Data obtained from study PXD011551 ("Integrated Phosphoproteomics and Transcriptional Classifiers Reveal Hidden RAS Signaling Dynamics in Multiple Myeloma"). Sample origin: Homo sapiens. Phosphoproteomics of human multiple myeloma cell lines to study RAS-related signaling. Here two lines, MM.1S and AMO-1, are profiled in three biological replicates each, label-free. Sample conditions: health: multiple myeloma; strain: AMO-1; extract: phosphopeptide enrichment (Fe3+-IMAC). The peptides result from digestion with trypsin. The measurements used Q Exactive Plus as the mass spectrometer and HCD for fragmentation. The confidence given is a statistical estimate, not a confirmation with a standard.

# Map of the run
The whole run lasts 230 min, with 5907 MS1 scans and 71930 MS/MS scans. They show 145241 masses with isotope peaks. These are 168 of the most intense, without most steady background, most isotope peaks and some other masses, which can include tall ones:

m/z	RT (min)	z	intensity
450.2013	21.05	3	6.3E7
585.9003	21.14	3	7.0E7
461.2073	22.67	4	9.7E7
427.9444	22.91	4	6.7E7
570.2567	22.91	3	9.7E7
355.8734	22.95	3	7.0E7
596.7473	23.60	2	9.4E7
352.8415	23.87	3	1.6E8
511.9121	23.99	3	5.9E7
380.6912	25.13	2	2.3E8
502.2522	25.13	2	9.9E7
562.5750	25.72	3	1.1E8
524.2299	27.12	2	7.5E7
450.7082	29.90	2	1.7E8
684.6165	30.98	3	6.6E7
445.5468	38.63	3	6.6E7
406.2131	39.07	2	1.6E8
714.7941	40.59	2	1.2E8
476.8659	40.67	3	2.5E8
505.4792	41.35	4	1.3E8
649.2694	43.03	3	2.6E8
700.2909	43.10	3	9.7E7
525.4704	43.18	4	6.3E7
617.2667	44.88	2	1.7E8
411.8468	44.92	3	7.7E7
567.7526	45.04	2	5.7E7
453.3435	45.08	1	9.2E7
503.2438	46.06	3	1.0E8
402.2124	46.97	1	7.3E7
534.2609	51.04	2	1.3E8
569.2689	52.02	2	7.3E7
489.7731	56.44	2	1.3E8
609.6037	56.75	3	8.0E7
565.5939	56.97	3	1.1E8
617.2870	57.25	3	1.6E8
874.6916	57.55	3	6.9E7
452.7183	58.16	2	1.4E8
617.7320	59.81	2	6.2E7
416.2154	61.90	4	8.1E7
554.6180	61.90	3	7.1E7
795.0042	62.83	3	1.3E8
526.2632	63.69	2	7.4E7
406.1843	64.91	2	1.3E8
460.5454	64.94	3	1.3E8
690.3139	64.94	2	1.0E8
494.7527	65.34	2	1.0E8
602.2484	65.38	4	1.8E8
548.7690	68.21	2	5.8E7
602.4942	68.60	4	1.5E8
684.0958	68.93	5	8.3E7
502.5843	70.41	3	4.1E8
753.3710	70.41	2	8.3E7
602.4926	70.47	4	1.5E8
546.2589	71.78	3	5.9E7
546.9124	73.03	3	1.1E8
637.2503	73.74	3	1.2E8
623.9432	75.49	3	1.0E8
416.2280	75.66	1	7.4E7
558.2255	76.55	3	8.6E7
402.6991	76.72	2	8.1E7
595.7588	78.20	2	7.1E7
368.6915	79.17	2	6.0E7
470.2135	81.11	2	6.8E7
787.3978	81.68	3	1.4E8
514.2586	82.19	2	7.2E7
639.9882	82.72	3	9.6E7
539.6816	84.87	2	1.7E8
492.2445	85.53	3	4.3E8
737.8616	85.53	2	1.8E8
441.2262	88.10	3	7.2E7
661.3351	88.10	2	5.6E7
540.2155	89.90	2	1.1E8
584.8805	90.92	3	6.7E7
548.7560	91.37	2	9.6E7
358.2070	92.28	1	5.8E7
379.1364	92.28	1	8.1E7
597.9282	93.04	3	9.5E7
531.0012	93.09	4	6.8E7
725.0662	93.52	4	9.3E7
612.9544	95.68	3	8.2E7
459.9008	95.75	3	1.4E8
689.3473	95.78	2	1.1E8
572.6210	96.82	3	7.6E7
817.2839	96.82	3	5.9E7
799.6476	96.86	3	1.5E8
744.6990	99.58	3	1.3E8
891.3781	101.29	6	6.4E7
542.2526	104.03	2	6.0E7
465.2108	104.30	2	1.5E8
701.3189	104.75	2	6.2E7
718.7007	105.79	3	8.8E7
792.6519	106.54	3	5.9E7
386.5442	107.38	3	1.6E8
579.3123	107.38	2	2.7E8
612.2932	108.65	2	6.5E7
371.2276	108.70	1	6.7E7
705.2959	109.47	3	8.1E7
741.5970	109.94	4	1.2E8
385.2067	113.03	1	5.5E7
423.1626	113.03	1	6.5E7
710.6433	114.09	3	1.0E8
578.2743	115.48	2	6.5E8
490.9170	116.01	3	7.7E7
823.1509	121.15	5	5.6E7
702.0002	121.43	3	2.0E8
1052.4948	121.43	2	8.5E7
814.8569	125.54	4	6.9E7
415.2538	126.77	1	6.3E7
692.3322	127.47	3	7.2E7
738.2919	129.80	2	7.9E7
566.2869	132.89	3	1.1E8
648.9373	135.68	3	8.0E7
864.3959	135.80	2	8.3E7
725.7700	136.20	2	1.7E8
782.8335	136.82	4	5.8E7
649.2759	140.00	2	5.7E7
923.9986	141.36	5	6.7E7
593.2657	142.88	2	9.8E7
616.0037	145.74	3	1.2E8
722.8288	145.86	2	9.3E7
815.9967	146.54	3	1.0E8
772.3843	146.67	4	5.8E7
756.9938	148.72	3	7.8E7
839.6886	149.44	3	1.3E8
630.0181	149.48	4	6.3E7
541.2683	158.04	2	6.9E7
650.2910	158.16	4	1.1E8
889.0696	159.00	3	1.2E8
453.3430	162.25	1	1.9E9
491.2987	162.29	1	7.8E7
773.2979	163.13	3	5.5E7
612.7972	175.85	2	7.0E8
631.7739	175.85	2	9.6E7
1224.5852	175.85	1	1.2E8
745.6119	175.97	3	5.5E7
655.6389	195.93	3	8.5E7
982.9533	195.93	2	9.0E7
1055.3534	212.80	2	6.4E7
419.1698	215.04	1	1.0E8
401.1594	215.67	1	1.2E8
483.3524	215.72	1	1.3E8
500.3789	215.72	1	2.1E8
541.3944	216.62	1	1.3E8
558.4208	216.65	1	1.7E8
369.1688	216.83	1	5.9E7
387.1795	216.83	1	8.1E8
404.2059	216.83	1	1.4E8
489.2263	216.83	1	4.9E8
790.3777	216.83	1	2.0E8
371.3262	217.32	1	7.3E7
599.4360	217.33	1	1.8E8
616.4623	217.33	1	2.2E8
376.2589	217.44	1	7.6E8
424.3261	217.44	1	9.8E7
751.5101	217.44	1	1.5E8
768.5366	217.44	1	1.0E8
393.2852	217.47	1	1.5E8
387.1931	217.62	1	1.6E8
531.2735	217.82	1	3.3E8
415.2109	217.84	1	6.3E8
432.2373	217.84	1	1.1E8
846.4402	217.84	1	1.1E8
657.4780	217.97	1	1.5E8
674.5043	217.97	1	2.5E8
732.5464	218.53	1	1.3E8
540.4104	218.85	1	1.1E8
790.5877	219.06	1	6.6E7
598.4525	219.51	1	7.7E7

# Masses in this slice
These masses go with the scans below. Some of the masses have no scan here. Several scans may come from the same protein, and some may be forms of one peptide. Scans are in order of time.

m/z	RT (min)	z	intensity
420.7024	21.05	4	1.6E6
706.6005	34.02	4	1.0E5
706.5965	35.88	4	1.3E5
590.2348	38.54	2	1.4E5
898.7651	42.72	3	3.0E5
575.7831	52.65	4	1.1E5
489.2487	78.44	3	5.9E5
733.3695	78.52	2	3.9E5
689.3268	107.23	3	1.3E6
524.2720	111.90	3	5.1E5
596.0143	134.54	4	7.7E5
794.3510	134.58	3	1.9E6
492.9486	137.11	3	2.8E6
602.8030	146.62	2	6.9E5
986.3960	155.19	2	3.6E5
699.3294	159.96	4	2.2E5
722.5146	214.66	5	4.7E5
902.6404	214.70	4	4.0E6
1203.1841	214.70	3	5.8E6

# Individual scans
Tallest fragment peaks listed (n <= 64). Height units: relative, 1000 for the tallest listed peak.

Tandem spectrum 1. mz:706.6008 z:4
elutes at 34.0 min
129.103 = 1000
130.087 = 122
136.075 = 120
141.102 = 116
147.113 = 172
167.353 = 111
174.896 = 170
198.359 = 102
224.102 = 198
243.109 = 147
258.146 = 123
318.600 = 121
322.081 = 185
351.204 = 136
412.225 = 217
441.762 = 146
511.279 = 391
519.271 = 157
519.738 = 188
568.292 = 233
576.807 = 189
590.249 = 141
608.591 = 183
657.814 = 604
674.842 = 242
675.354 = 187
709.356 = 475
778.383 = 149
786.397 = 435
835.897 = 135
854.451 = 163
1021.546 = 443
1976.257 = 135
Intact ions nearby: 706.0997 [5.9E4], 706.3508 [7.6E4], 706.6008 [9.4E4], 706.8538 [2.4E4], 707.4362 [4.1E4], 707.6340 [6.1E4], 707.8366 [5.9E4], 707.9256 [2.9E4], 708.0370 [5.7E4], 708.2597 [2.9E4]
Ion assignments: 147.113 = y1, 412.225 = y3, 1021.546 = y9, 511.279 = y9 2+, 674.842 = y12 2+, 576.807 = b11 2+, 129.103 = y1-H2O, 130.087 = y1-NH3, 258.146 = y2-NH3, 709.356 = y13-H3PO4 2+, 786.397 = y15-H3PO4 2+, 568.292 = b11-NH3 2+, 243.109 = internal-NGA
Matches: {"KNQKPSQVNGAPGS[Phospho]PTEPAGQKQHQK at M+2": "60%"}

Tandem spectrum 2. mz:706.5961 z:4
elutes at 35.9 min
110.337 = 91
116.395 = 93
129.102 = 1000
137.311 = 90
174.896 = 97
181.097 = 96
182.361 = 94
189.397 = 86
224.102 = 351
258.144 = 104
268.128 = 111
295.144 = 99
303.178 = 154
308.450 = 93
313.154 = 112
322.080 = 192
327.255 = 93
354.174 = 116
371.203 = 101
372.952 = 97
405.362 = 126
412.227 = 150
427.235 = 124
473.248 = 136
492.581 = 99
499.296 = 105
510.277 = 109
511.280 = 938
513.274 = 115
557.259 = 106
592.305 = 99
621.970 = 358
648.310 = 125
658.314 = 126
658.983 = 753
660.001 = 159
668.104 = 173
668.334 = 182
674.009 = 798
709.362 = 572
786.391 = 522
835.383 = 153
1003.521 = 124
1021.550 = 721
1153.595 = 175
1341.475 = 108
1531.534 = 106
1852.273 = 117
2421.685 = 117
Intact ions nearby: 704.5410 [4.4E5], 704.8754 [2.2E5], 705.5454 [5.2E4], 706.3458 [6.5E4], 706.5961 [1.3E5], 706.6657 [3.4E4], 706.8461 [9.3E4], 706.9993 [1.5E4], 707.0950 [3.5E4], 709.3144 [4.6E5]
Ion assignments: 412.227 = y3, 427.235 = y7 2+, 1021.550 = y9, 511.280 = y9 2+, 835.383 = y15 2+, 557.259 = y15 3+, 371.203 = b3, 499.296 = b4, 513.274 = b9 2+, 1153.595 = b11, 129.102 = y1-H2O, 258.144 = y2-NH3, 709.362 = y13-H3PO4 2+, 786.391 = y15-H3PO4 2+, 354.174 = b3-NH3, 322.080 = internal-PGS[Phospho]
Matches: {"KNQKPSQVN[Deamidated]GAPGS[Phospho]PTEPAGQKQHQK at M+1": "85%"}

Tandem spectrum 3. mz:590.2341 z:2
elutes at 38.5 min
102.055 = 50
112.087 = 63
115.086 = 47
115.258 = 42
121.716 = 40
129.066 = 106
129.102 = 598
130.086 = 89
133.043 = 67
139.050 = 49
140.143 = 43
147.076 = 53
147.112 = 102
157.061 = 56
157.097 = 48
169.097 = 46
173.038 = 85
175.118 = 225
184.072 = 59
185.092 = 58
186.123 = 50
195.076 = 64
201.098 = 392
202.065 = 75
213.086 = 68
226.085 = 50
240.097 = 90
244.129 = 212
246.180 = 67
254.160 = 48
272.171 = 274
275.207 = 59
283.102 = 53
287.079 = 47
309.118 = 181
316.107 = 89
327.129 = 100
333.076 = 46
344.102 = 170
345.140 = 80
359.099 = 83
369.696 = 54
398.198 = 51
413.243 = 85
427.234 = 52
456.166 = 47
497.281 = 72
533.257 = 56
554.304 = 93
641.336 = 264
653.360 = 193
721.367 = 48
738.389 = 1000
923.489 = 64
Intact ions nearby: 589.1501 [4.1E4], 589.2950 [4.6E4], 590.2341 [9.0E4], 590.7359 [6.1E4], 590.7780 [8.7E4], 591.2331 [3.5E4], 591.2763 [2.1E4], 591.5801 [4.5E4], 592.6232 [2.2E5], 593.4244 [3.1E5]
Ion assignments: 175.118 = y1, 272.171 = y2, 497.281 = y4, 554.304 = y5, 641.336 = y6, 738.389 = y7, 369.696 = y7 2+, 254.160 = y2-H2O, 721.367 = y7-NH3, 184.072 = b3-H3PO4, 344.102 = b4-H3PO4, 112.087 = imm R-NH3, 133.043 = imm C(cam)
Matches: {"GGS[Phospho]C[Carbamidomethyl]PSGPQPR": "99%"}

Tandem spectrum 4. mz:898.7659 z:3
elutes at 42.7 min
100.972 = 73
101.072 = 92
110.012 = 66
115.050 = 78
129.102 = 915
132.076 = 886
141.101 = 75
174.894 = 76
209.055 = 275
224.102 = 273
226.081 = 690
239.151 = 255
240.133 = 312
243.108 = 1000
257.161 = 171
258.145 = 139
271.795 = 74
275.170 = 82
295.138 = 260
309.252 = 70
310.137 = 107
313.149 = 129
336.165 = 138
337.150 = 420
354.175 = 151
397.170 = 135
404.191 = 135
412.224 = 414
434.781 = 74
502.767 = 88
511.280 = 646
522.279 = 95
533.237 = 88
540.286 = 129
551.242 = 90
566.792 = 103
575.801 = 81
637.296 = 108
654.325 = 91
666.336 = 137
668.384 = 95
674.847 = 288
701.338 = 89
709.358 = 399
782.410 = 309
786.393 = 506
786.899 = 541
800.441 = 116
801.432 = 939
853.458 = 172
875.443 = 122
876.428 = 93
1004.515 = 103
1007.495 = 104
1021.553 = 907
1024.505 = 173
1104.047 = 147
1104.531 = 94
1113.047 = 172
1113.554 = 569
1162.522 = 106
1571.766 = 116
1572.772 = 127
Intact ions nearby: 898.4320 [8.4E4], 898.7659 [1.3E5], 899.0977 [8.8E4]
Ion assignments: 275.170 = y2, 412.224 = y3, 540.286 = y4, 668.384 = y5, 853.458 = y7, 1021.553 = y9, 511.280 = y9 2+, 575.801 = y10 2+, 674.847 = y12 2+, 243.108 = b2, 782.410 = b7, 1024.505 = b10, 129.102 = y1-H2O, 257.161 = y2-H2O, 258.145 = y2-NH3, 522.279 = y4-H2O, 1004.515 = y9-NH3, 502.767 = y9-NH3 2+, 566.792 = y10-H2O 2+, 666.336 = y12-NH3 2+, 709.358 = y13-H3PO4 2+, 1571.766 = y15-H3PO4, 786.393 = y15-H3PO4 2+, 1113.047 = y22-H3PO4 2+, 226.081 = b2-NH3, 354.175 = b3-NH3, 1007.495 = b10-NH3, 1104.531 = b11-NH3, 295.138 = internal-PSQ-H2O, 313.149 = internal-PSQ, 101.072 = imm Q, 786.899 = y15-H3PO4 2+ isotope, 1113.554 = y22-H3PO4 2+ isotope, 1572.772 = y15-H3PO4 isotope
Matches: {"NQKPSQVNGAPGS[Phospho]PTEPAGQKQHQK at M+1": "98%"}

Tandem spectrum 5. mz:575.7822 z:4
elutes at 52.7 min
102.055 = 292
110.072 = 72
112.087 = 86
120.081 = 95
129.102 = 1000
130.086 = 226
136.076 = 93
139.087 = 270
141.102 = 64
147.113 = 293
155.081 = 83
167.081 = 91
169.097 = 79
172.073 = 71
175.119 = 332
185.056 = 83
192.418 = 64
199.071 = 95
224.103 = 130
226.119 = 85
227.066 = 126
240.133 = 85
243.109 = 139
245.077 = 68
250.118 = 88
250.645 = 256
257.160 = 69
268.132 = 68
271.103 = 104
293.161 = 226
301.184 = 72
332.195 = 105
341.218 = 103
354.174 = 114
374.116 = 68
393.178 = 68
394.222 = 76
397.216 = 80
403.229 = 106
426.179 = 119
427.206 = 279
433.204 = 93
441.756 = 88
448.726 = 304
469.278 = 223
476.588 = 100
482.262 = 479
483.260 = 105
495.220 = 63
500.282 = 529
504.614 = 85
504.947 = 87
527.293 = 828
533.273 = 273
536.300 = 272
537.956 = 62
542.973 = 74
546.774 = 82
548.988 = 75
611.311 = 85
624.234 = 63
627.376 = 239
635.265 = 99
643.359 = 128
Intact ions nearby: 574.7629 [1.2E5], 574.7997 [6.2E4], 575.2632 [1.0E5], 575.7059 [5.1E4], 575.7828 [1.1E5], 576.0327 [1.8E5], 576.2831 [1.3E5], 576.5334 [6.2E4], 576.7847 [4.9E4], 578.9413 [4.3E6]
Ion assignments: 147.113 = y1, 332.195 = y3, 403.229 = y4, 500.282 = y5, 250.645 = y5 2+, 129.102 = y1-H2O, 130.086 = y1-NH3, 257.160 = y2-H2O, 483.260 = y5-NH3, 611.311 = y6-H2O, 448.726 = y9-H3PO4 2+, 226.119 = b2-NH3, 354.174 = b3-NH3, 397.216 = b7-H2O 2+, 243.109 = internal-NGA, 102.055 = imm E
Matches: {"KNQKPSQVNGAPGS[Phospho]PTEPAGQK": "40%", "KNQKPS[Phospho]QVNGAPGSPTEPAGQK": "15%", "KNQKPSQVNGAPGSPT[Phospho]EPAGQK": "5%"}

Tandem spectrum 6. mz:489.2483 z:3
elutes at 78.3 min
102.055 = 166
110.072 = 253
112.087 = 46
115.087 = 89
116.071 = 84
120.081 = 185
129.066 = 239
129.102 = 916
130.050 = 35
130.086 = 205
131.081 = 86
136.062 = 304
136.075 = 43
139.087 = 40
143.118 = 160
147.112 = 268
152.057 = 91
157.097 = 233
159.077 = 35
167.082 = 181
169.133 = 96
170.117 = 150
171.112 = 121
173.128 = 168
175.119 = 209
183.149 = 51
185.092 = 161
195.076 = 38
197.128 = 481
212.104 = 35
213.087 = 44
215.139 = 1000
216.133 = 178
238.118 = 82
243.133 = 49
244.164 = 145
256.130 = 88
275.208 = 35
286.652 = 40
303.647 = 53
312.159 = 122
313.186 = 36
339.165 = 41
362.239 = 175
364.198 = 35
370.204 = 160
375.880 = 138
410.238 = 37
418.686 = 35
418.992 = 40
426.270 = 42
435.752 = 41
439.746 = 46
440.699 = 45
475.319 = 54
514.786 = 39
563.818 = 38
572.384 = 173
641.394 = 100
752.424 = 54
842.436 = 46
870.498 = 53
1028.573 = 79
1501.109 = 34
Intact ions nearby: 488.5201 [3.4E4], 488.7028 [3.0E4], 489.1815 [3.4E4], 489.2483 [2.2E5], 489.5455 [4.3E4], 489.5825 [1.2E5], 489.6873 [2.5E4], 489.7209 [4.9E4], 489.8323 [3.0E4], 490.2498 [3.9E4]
Ion assignments: 147.112 = y1, 275.208 = y2, 362.239 = y3, 475.319 = y4, 572.384 = y5, 243.133 = b2, 129.102 = y1-H2O, 130.086 = y1-NH3, 641.394 = y6-H3PO4, 870.498 = y8-H3PO4, 435.752 = y8-H3PO4 2+, 1028.573 = y10-H3PO4, 514.786 = y10-H3PO4 2+, 102.055 = a1, 215.139 = a2, 238.118 = internal-PSA-H2O, 256.130 = internal-PSA, 426.270 = internal-PISK
Matches: {"EIPSATQS[Phospho]PISKK": "90%", "EIPSAT[Phospho]QSPISKK": "5%"}

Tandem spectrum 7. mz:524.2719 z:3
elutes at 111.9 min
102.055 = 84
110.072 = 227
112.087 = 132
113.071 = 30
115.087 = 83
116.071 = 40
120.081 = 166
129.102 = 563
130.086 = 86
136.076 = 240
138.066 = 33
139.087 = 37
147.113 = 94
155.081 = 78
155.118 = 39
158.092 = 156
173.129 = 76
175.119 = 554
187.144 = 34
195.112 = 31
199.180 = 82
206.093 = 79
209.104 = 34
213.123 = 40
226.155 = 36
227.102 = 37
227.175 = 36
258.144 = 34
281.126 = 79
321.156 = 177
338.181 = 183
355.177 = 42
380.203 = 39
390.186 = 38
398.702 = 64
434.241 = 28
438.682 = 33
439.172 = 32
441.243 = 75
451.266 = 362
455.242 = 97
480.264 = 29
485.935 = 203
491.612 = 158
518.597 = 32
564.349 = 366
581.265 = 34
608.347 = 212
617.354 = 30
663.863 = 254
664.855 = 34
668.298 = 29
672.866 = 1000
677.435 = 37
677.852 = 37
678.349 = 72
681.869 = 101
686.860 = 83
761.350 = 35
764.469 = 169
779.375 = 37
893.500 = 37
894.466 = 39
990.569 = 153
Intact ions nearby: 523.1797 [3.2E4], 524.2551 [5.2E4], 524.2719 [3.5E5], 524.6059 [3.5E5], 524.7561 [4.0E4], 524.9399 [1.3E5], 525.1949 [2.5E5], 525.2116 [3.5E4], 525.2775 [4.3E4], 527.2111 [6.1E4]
Ion assignments: 175.119 = y1, 338.181 = y2, 451.266 = y3, 564.349 = y4, 677.435 = y5, 764.469 = y6, 893.500 = y7, 990.569 = y8, 258.144 = b2, 158.092 = y1-NH3, 321.156 = y2-NH3, 434.241 = y3-NH3, 608.347 = y10-H3PO4 2+, 672.866 = y11-H3PO4 2+, 398.702 = b7-H3PO4 2+, 438.682 = b7-H2O 2+, 439.172 = b7-NH3 2+, 455.242 = b8-H3PO4 2+, 491.612 = prec-H3PO4 3+, 518.597 = prec-NH3 3+, 199.180 = internal-II-CO, 227.102 = internal-PE, 227.175 = internal-II, 102.055 = imm E, 112.087 = imm R-NH3, 136.076 = imm Y
Matches: {"KES[Phospho]RPESIIIYR": "99%"}

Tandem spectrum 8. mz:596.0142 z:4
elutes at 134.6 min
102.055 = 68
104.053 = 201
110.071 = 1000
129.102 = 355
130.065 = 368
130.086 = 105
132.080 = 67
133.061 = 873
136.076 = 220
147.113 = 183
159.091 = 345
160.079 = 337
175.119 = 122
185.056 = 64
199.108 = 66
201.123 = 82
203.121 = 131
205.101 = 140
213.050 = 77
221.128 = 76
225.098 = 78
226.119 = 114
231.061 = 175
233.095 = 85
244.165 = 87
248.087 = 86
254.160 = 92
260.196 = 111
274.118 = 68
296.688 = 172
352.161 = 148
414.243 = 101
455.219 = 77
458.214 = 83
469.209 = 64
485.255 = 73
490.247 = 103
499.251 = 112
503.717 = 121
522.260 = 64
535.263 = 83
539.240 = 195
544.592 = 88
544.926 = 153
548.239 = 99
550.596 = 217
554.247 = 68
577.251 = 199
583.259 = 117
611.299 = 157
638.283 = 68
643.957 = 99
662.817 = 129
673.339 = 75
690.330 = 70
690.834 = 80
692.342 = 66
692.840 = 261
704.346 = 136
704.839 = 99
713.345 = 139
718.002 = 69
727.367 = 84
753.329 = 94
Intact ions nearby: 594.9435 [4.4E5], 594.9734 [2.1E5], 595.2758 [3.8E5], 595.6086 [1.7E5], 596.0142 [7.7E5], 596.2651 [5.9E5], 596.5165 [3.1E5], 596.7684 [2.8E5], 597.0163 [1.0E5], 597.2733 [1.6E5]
Ion assignments: 133.061 = y1, 248.087 = y2, 254.160 = b2, 175.119 = b4 3+, 469.209 = b7 2+, 548.239 = b9 2+, 554.247 = b14 3+, 583.259 = b15 3+, 231.061 = y2-NH3, 296.688 = b5-H3PO4 2+, 503.717 = b8-H2O 2+, 499.251 = b9-H3PO4 2+, 539.240 = b9-H2O 2+, 638.283 = b11-H2O 2+, 662.817 = b12-H3PO4 2+, 713.345 = b13-H3PO4 2+, 753.329 = b13-H2O 2+, 199.108 = internal-PT, 201.123 = internal-SL, 225.098 = internal-HS, 274.118 = internal-SW, 102.055 = imm E, 110.071 = imm H, 159.091 = imm W
Matches: {"RPRLS[Phospho]SC[Carbamidomethyl]SAPTETHSLSWDN": "85%", "RPRLSS[Phospho]C[Carbamidomethyl]SAPTETHSLSWDN": "10%"}

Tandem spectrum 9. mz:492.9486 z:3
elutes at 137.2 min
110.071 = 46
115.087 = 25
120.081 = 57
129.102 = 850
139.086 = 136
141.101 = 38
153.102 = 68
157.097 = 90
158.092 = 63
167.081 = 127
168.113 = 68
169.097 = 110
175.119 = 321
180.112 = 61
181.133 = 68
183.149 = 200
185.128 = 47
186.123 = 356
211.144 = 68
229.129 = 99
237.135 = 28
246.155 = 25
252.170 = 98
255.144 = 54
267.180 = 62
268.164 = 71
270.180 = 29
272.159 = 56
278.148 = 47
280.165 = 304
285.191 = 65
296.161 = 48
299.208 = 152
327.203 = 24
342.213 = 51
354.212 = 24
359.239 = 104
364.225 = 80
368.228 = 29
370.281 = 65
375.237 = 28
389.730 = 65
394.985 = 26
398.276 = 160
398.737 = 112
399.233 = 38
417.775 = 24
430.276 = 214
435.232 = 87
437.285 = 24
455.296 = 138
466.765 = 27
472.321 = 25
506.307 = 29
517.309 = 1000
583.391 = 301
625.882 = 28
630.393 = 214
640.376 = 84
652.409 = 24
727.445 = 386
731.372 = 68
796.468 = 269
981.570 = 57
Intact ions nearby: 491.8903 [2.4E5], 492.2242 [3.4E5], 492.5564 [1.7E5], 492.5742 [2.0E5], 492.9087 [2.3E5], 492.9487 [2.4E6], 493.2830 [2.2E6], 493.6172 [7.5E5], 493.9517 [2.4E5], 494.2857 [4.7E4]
Ion assignments: 175.119 = y1, 246.155 = y2, 359.239 = y3, 430.276 = y4, 517.309 = y5, 630.393 = y6, 727.445 = y7, 364.225 = y7 2+, 186.123 = b2, 285.191 = b3, 398.276 = b4, 455.296 = b5, 583.391 = b6, 158.092 = y1-NH3, 229.129 = y2-NH3, 342.213 = y3-NH3, 796.468 = y8-H3PO4, 398.737 = y8-H3PO4 2+, 625.882 = y13-H3PO4 2+, 168.113 = b2-H2O, 169.097 = b2-NH3, 267.180 = b3-H2O, 268.164 = b3-NH3, 437.285 = b5-H2O, 652.409 = b7-H3PO4, 375.237 = b8-H3PO4 2+, 370.281 = a4, 129.102 = internal-GV-CO, 157.097 = internal-GV, 183.149 = internal-PL-CO, 185.128 = internal-AL, 211.144 = internal-PL, 270.180 = internal-GVL, 272.159 = internal-LSA, 299.208 = internal-LGK, 327.203 = internal-GVLG
Matches: {"KGVLGKS[Phospho]PLSALAR": "99%"}

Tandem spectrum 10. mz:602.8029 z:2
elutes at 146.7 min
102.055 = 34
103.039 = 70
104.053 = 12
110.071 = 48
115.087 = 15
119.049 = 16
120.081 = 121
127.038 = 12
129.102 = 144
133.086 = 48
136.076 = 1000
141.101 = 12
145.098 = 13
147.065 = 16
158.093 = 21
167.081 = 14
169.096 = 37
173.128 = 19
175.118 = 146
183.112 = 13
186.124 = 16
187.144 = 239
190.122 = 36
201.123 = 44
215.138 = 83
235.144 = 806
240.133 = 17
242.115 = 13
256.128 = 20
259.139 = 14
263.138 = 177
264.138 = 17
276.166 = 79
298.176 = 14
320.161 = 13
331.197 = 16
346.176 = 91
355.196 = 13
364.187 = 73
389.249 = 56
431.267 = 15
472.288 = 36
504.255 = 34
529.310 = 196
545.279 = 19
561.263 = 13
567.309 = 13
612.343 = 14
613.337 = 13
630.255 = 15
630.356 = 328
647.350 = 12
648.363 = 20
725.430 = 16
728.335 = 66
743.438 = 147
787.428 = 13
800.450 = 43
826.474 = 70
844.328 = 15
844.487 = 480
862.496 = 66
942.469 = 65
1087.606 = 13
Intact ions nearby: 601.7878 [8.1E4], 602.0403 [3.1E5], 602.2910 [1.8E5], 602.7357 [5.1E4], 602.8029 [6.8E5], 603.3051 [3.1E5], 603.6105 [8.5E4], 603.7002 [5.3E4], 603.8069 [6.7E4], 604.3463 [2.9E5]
Ion assignments: 175.118 = y1, 276.166 = y2, 389.249 = y3, 728.335 = y6, 942.469 = y8, 263.138 = b2, 364.187 = b3, 158.093 = y1-NH3, 259.139 = y2-NH3, 472.288 = y4-H3PO4, 529.310 = y5-H3PO4, 630.356 = y6-H3PO4, 743.438 = y7-H3PO4, 844.487 = y8-H3PO4, 346.176 = b3-H2O, 235.144 = a2, 173.128 = internal-VT-CO, 183.112 = internal-VT-H2O, 187.144 = internal-TL-CO, 201.123 = internal-VT, 215.138 = internal-TL, 136.076 = imm Y
Matches: {"YVTLTGT[Phospho]ITR": "95%"}

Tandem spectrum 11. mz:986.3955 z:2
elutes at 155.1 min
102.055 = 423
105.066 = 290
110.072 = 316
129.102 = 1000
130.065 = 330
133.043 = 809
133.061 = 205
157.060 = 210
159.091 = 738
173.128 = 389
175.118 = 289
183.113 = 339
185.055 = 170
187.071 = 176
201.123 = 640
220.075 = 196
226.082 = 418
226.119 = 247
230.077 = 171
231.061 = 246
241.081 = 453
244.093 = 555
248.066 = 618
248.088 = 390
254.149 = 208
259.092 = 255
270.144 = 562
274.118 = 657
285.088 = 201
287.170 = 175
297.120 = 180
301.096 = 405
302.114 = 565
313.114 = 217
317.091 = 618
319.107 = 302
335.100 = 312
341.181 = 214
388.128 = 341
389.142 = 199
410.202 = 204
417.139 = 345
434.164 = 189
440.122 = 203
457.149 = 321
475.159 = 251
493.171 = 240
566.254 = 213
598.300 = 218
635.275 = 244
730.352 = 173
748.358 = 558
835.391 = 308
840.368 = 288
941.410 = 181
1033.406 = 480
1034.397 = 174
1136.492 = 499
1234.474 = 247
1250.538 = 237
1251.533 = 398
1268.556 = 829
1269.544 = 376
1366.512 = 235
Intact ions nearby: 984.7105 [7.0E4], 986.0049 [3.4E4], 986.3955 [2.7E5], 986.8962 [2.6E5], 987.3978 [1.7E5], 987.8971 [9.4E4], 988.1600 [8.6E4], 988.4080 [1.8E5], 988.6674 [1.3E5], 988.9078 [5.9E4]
Ion assignments: 133.061 = y1, 248.088 = y2, 434.164 = y3, 1366.512 = y11, 201.123 = b2, 230.077 = y2-H2O, 231.061 = y2-NH3, 417.139 = y3-NH3, 840.368 = y7-H3PO4, 941.410 = y8-H3PO4, 1268.556 = y11-H3PO4, 183.113 = b2-H2O, 270.144 = b3-H2O, 173.128 = a2, 301.096 = internal-C[Carbamidomethyl]SA-H2O, 317.091 = internal-SSC[Carbamidomethyl]-H2O, 319.107 = internal-C[Carbamidomethyl]SA, 335.100 = internal-SSC[Carbamidomethyl], 389.142 = internal-SWD, 566.254 = internal-PTETH, 102.055 = imm E, 110.072 = imm H, 133.043 = imm C(cam), 159.091 = imm W
Matches: {"LSSC[Carbamidomethyl]SAPTETHS[Phospho]LSWDN": "60%", "LSSC[Carbamidomethyl]SAPTETHSLS[Phospho]WDN": "25%", "LSSC[Carbamidomethyl]SAPTET[Phospho]HSLSWDN": "5%"}

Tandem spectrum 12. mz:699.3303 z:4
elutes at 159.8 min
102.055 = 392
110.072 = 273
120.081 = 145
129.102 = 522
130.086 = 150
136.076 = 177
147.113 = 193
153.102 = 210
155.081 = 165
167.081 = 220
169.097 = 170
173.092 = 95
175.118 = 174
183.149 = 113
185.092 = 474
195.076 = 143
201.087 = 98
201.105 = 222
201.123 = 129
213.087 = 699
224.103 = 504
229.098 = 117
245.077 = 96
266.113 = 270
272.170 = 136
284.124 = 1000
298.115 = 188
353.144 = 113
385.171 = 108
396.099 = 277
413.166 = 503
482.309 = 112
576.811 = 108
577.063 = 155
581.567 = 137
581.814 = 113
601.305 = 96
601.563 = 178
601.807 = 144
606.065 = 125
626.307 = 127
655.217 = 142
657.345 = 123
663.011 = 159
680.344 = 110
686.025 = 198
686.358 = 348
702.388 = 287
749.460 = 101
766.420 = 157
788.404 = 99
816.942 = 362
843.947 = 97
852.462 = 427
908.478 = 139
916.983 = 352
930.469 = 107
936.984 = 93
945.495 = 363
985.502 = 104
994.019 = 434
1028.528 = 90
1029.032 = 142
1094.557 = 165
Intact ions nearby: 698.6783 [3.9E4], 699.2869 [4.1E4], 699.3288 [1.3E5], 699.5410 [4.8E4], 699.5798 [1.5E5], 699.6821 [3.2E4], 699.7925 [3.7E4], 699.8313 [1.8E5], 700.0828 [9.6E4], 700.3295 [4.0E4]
Ion assignments: 147.113 = y1, 749.460 = y6, 702.388 = y13 2+, 766.420 = y14 2+, 816.942 = y15 2+, 852.462 = y16 2+, 916.983 = y17 2+, 945.495 = y18 2+, 994.019 = y19 2+, 663.011 = y19 3+, 213.087 = b2, 284.124 = b3, 413.166 = b4, 129.102 = y1-H2O, 130.086 = y1-NH3, 843.947 = y16-NH3 2+, 936.984 = y18-NH3 2+, 985.502 = y19-NH3 2+, 1028.528 = y20-H3PO4 2+, 195.076 = b2-H2O, 266.113 = b3-H2O, 185.092 = a2, 385.171 = a4, 155.081 = internal-PG, 169.097 = internal-PA, 173.092 = internal-AT, 201.087 = internal-AQ[Deamidated], 201.105 = internal-PM-CO, 229.098 = internal-PM, 396.099 = internal-PMS[Phospho], 102.055 = imm E, 136.076 = imm Y, 1029.032 = y20-H3PO4 2+ isotope
Matches: {"DPAQ[Deamidated]PMS[Phospho]PGEATQSGARPADRYGLLK": "55%", "DPAQPMS[Phospho]PGEATQSGARPADRYGLLK at M+1": "35%"}

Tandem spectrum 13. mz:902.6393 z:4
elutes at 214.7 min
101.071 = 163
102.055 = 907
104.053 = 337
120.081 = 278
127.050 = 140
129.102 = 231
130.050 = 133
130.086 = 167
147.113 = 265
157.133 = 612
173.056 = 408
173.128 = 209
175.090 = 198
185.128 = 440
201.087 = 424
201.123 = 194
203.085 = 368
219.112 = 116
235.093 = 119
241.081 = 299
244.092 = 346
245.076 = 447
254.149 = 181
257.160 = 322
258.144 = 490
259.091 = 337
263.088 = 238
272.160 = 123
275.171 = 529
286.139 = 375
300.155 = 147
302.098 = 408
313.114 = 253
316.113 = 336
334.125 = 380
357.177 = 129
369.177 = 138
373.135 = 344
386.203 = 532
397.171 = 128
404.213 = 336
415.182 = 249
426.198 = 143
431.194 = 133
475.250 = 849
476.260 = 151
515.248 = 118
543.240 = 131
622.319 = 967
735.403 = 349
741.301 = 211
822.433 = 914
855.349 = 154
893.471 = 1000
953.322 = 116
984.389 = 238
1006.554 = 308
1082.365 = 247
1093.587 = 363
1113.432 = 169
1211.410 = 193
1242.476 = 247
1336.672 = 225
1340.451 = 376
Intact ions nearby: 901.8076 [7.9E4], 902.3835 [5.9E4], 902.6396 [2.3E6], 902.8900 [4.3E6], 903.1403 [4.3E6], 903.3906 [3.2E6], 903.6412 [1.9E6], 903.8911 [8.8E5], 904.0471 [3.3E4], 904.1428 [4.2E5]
Ion assignments: 147.113 = y1, 275.171 = y2, 404.213 = y3, 475.250 = y4, 622.319 = y5, 735.403 = y6, 822.433 = y7, 893.471 = y8, 1006.554 = y9, 1093.587 = y10, 1336.672 = y12, 185.128 = b2, 543.240 = b6, 953.322 = b9, 1082.365 = b10, 1211.410 = b11, 1340.451 = b12, 129.102 = y1-H2O, 130.086 = y1-NH3, 257.160 = y2-H2O, 258.144 = y2-NH3, 386.203 = y3-H2O, 741.301 = b8-H3PO4, 855.349 = b9-H3PO4, 984.389 = b10-H3PO4, 1113.432 = b11-H3PO4, 1242.476 = b12-H3PO4, 157.133 = a2, 515.248 = a6, 173.056 = internal-GD, 173.128 = internal-SL-CO, 175.090 = internal-AM-CO, 201.087 = internal-EA, 201.123 = internal-SL, 203.085 = internal-AM, 219.112 = internal-FA, 235.093 = internal-MM-CO, 241.081 = internal-EE-H2O, 244.092 = internal-EN, 245.076 = internal-ED, 254.149 = internal-SLA-H2O, 259.091 = internal-EE, 263.088 = internal-MM, 272.160 = internal-SLA, 286.139 = internal-LGD, 300.155 = internal-ELG, 302.098 = internal-GED, 316.113 = internal-DEA, 334.125 = internal-AMM, 357.177 = internal-LDQ, 373.135 = internal-ENE, 415.182 = internal-ELGD, 431.194 = internal-MALD, 101.071 = imm Q, 102.055 = imm E, 104.053 = imm M, 120.081 = imm F
Matches: {"ALGGEDS[Phospho]ENEEELGDEAMMALDQSLASLFAEQK": "99%"}

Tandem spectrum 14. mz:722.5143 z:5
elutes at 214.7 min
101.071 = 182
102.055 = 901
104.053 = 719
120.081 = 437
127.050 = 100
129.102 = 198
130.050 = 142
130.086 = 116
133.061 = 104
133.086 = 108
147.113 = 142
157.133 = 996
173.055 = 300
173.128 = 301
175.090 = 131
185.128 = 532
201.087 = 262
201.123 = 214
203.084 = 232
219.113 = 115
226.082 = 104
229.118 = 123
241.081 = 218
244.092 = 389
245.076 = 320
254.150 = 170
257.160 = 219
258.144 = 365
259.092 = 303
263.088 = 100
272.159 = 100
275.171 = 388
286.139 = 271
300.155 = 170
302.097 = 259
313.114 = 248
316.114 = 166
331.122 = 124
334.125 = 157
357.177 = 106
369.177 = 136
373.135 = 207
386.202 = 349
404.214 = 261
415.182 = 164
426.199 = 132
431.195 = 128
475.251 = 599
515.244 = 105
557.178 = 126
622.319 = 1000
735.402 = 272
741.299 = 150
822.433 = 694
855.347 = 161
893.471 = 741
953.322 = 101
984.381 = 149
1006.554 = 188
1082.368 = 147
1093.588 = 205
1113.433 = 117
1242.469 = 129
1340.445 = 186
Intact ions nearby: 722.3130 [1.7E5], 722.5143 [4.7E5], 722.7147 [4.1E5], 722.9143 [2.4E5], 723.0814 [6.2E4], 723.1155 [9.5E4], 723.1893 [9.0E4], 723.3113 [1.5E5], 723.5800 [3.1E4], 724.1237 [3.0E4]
Ion assignments: 147.113 = y1, 275.171 = y2, 404.214 = y3, 475.251 = y4, 622.319 = y5, 735.402 = y6, 822.433 = y7, 893.471 = y8, 1006.554 = y9, 1093.588 = y10, 185.128 = b2, 953.322 = b9, 1082.368 = b10, 1340.445 = b12, 129.102 = y1-H2O, 130.086 = y1-NH3, 257.160 = y2-H2O, 258.144 = y2-NH3, 386.202 = y3-H2O, 741.299 = b8-H3PO4, 855.347 = b9-H3PO4, 984.381 = b10-H3PO4, 1113.433 = b11-H3PO4, 1242.469 = b12-H3PO4, 157.133 = a2, 173.055 = internal-GD, 173.128 = internal-SL-CO, 175.090 = internal-AM-CO, 201.087 = internal-EA, 201.123 = internal-SL, 203.084 = internal-AM, 219.113 = internal-FA, 226.082 = internal-EN-H2O, 229.118 = internal-LD, 241.081 = internal-EE-H2O, 244.092 = internal-EN, 245.076 = internal-ED, 254.150 = internal-SLA-H2O, 259.092 = internal-EE, 263.088 = internal-MM, 272.159 = internal-SLA, 286.139 = internal-LGD, 300.155 = internal-ELG, 302.097 = internal-GED, 313.114 = internal-DQS-H2O, 316.114 = internal-DEA, 331.122 = internal-DQS, 334.125 = internal-AMM, 357.177 = internal-LDQ, 373.135 = internal-ENE, 415.182 = internal-ELGD, 431.195 = internal-MALD, 101.071 = imm Q, 102.055 = imm E, 104.053 = imm M, 120.081 = imm F
Matches: {"ALGGEDS[Phospho]ENEEELGDEAMMALDQSLASLFAEQK at M+1": "98%"}

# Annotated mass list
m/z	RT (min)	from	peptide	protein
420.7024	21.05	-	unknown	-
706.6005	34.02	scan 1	KNQKPSQVNGAPGS[Phospho]PTEPAGQKQHQK at M+2 (uncertain)	MYBBP1A, if the peptide is right
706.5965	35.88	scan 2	KNQKPSQVN[Deamidated]GAPGS[Phospho]PTEPAGQKQHQK at M+1	MYBBP1A
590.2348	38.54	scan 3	GGS[Phospho]C[Carbamidomethyl]PSGPQPR	CCR10
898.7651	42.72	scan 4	NQKPSQVNGAPGS[Phospho]PTEPAGQKQHQK at M+1	MYBBP1A
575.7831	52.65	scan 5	KNQKPSQVNGAPGS[Phospho]PTEPAGQK (only a guess)	MYBBP1A, if the peptide is right
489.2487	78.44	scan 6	EIPSATQS[Phospho]PISKK (site uncertain)	MYBBP1A
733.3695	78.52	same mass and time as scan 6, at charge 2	EIPSATQS[Phospho]PISKK (site uncertain)	MYBBP1A
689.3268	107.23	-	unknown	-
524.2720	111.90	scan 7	KES[Phospho]RPESIIIYR	TMEM169
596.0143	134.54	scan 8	RPRLS[Phospho]SC[Carbamidomethyl]SAPTETHSLSWDN (site uncertain)	CCR10
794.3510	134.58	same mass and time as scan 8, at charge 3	RPRLS[Phospho]SC[Carbamidomethyl]SAPTETHSLSWDN (site uncertain)	CCR10
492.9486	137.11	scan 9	KGVLGKS[Phospho]PLSALAR	MYBBP1A
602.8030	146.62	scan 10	YVTLTGT[Phospho]ITR	TMEM169
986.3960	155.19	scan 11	LSSC[Carbamidomethyl]SAPTETHS[Phospho]LSWDN (site uncertain)	CCR10
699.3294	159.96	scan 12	DPAQ[Deamidated]PMS[Phospho]PGEATQSGARPADRYGLLK (uncertain)	MYBBP1A
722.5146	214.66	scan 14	ALGGEDS[Phospho]ENEEELGDEAMMALDQSLASLFAEQK at M+1	MYBBP1A
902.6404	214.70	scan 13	ALGGEDS[Phospho]ENEEELGDEAMMALDQSLASLFAEQK	MYBBP1A
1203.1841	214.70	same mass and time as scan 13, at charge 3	ALGGEDS[Phospho]ENEEELGDEAMMALDQSLASLFAEQK	MYBBP1A

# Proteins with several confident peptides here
- Scans 2, 4, 6, 9, 12, 13 and 14: 6 peptides of Myb-binding protein 1A (MYBBP1A, Q9BQG0). These scans cover residues 5-30, 769-801, 1156-1168, 1254-1279 and 1284-1297 of its 1328 residues. Scans 1 and 5 may belong here too.
- Scans 3, 8 and 11: 3 peptides of C-C chemokine receptor type 10 (CCR10, P46092). These scans cover residues 327-337 and 343-362 of its 362 residues.
- Scans 7 and 10: 2 peptides of Transmembrane protein 169 (TMEM169, Q96HH4). These scans cover residues 45-56 and 101-110 of its 297 residues.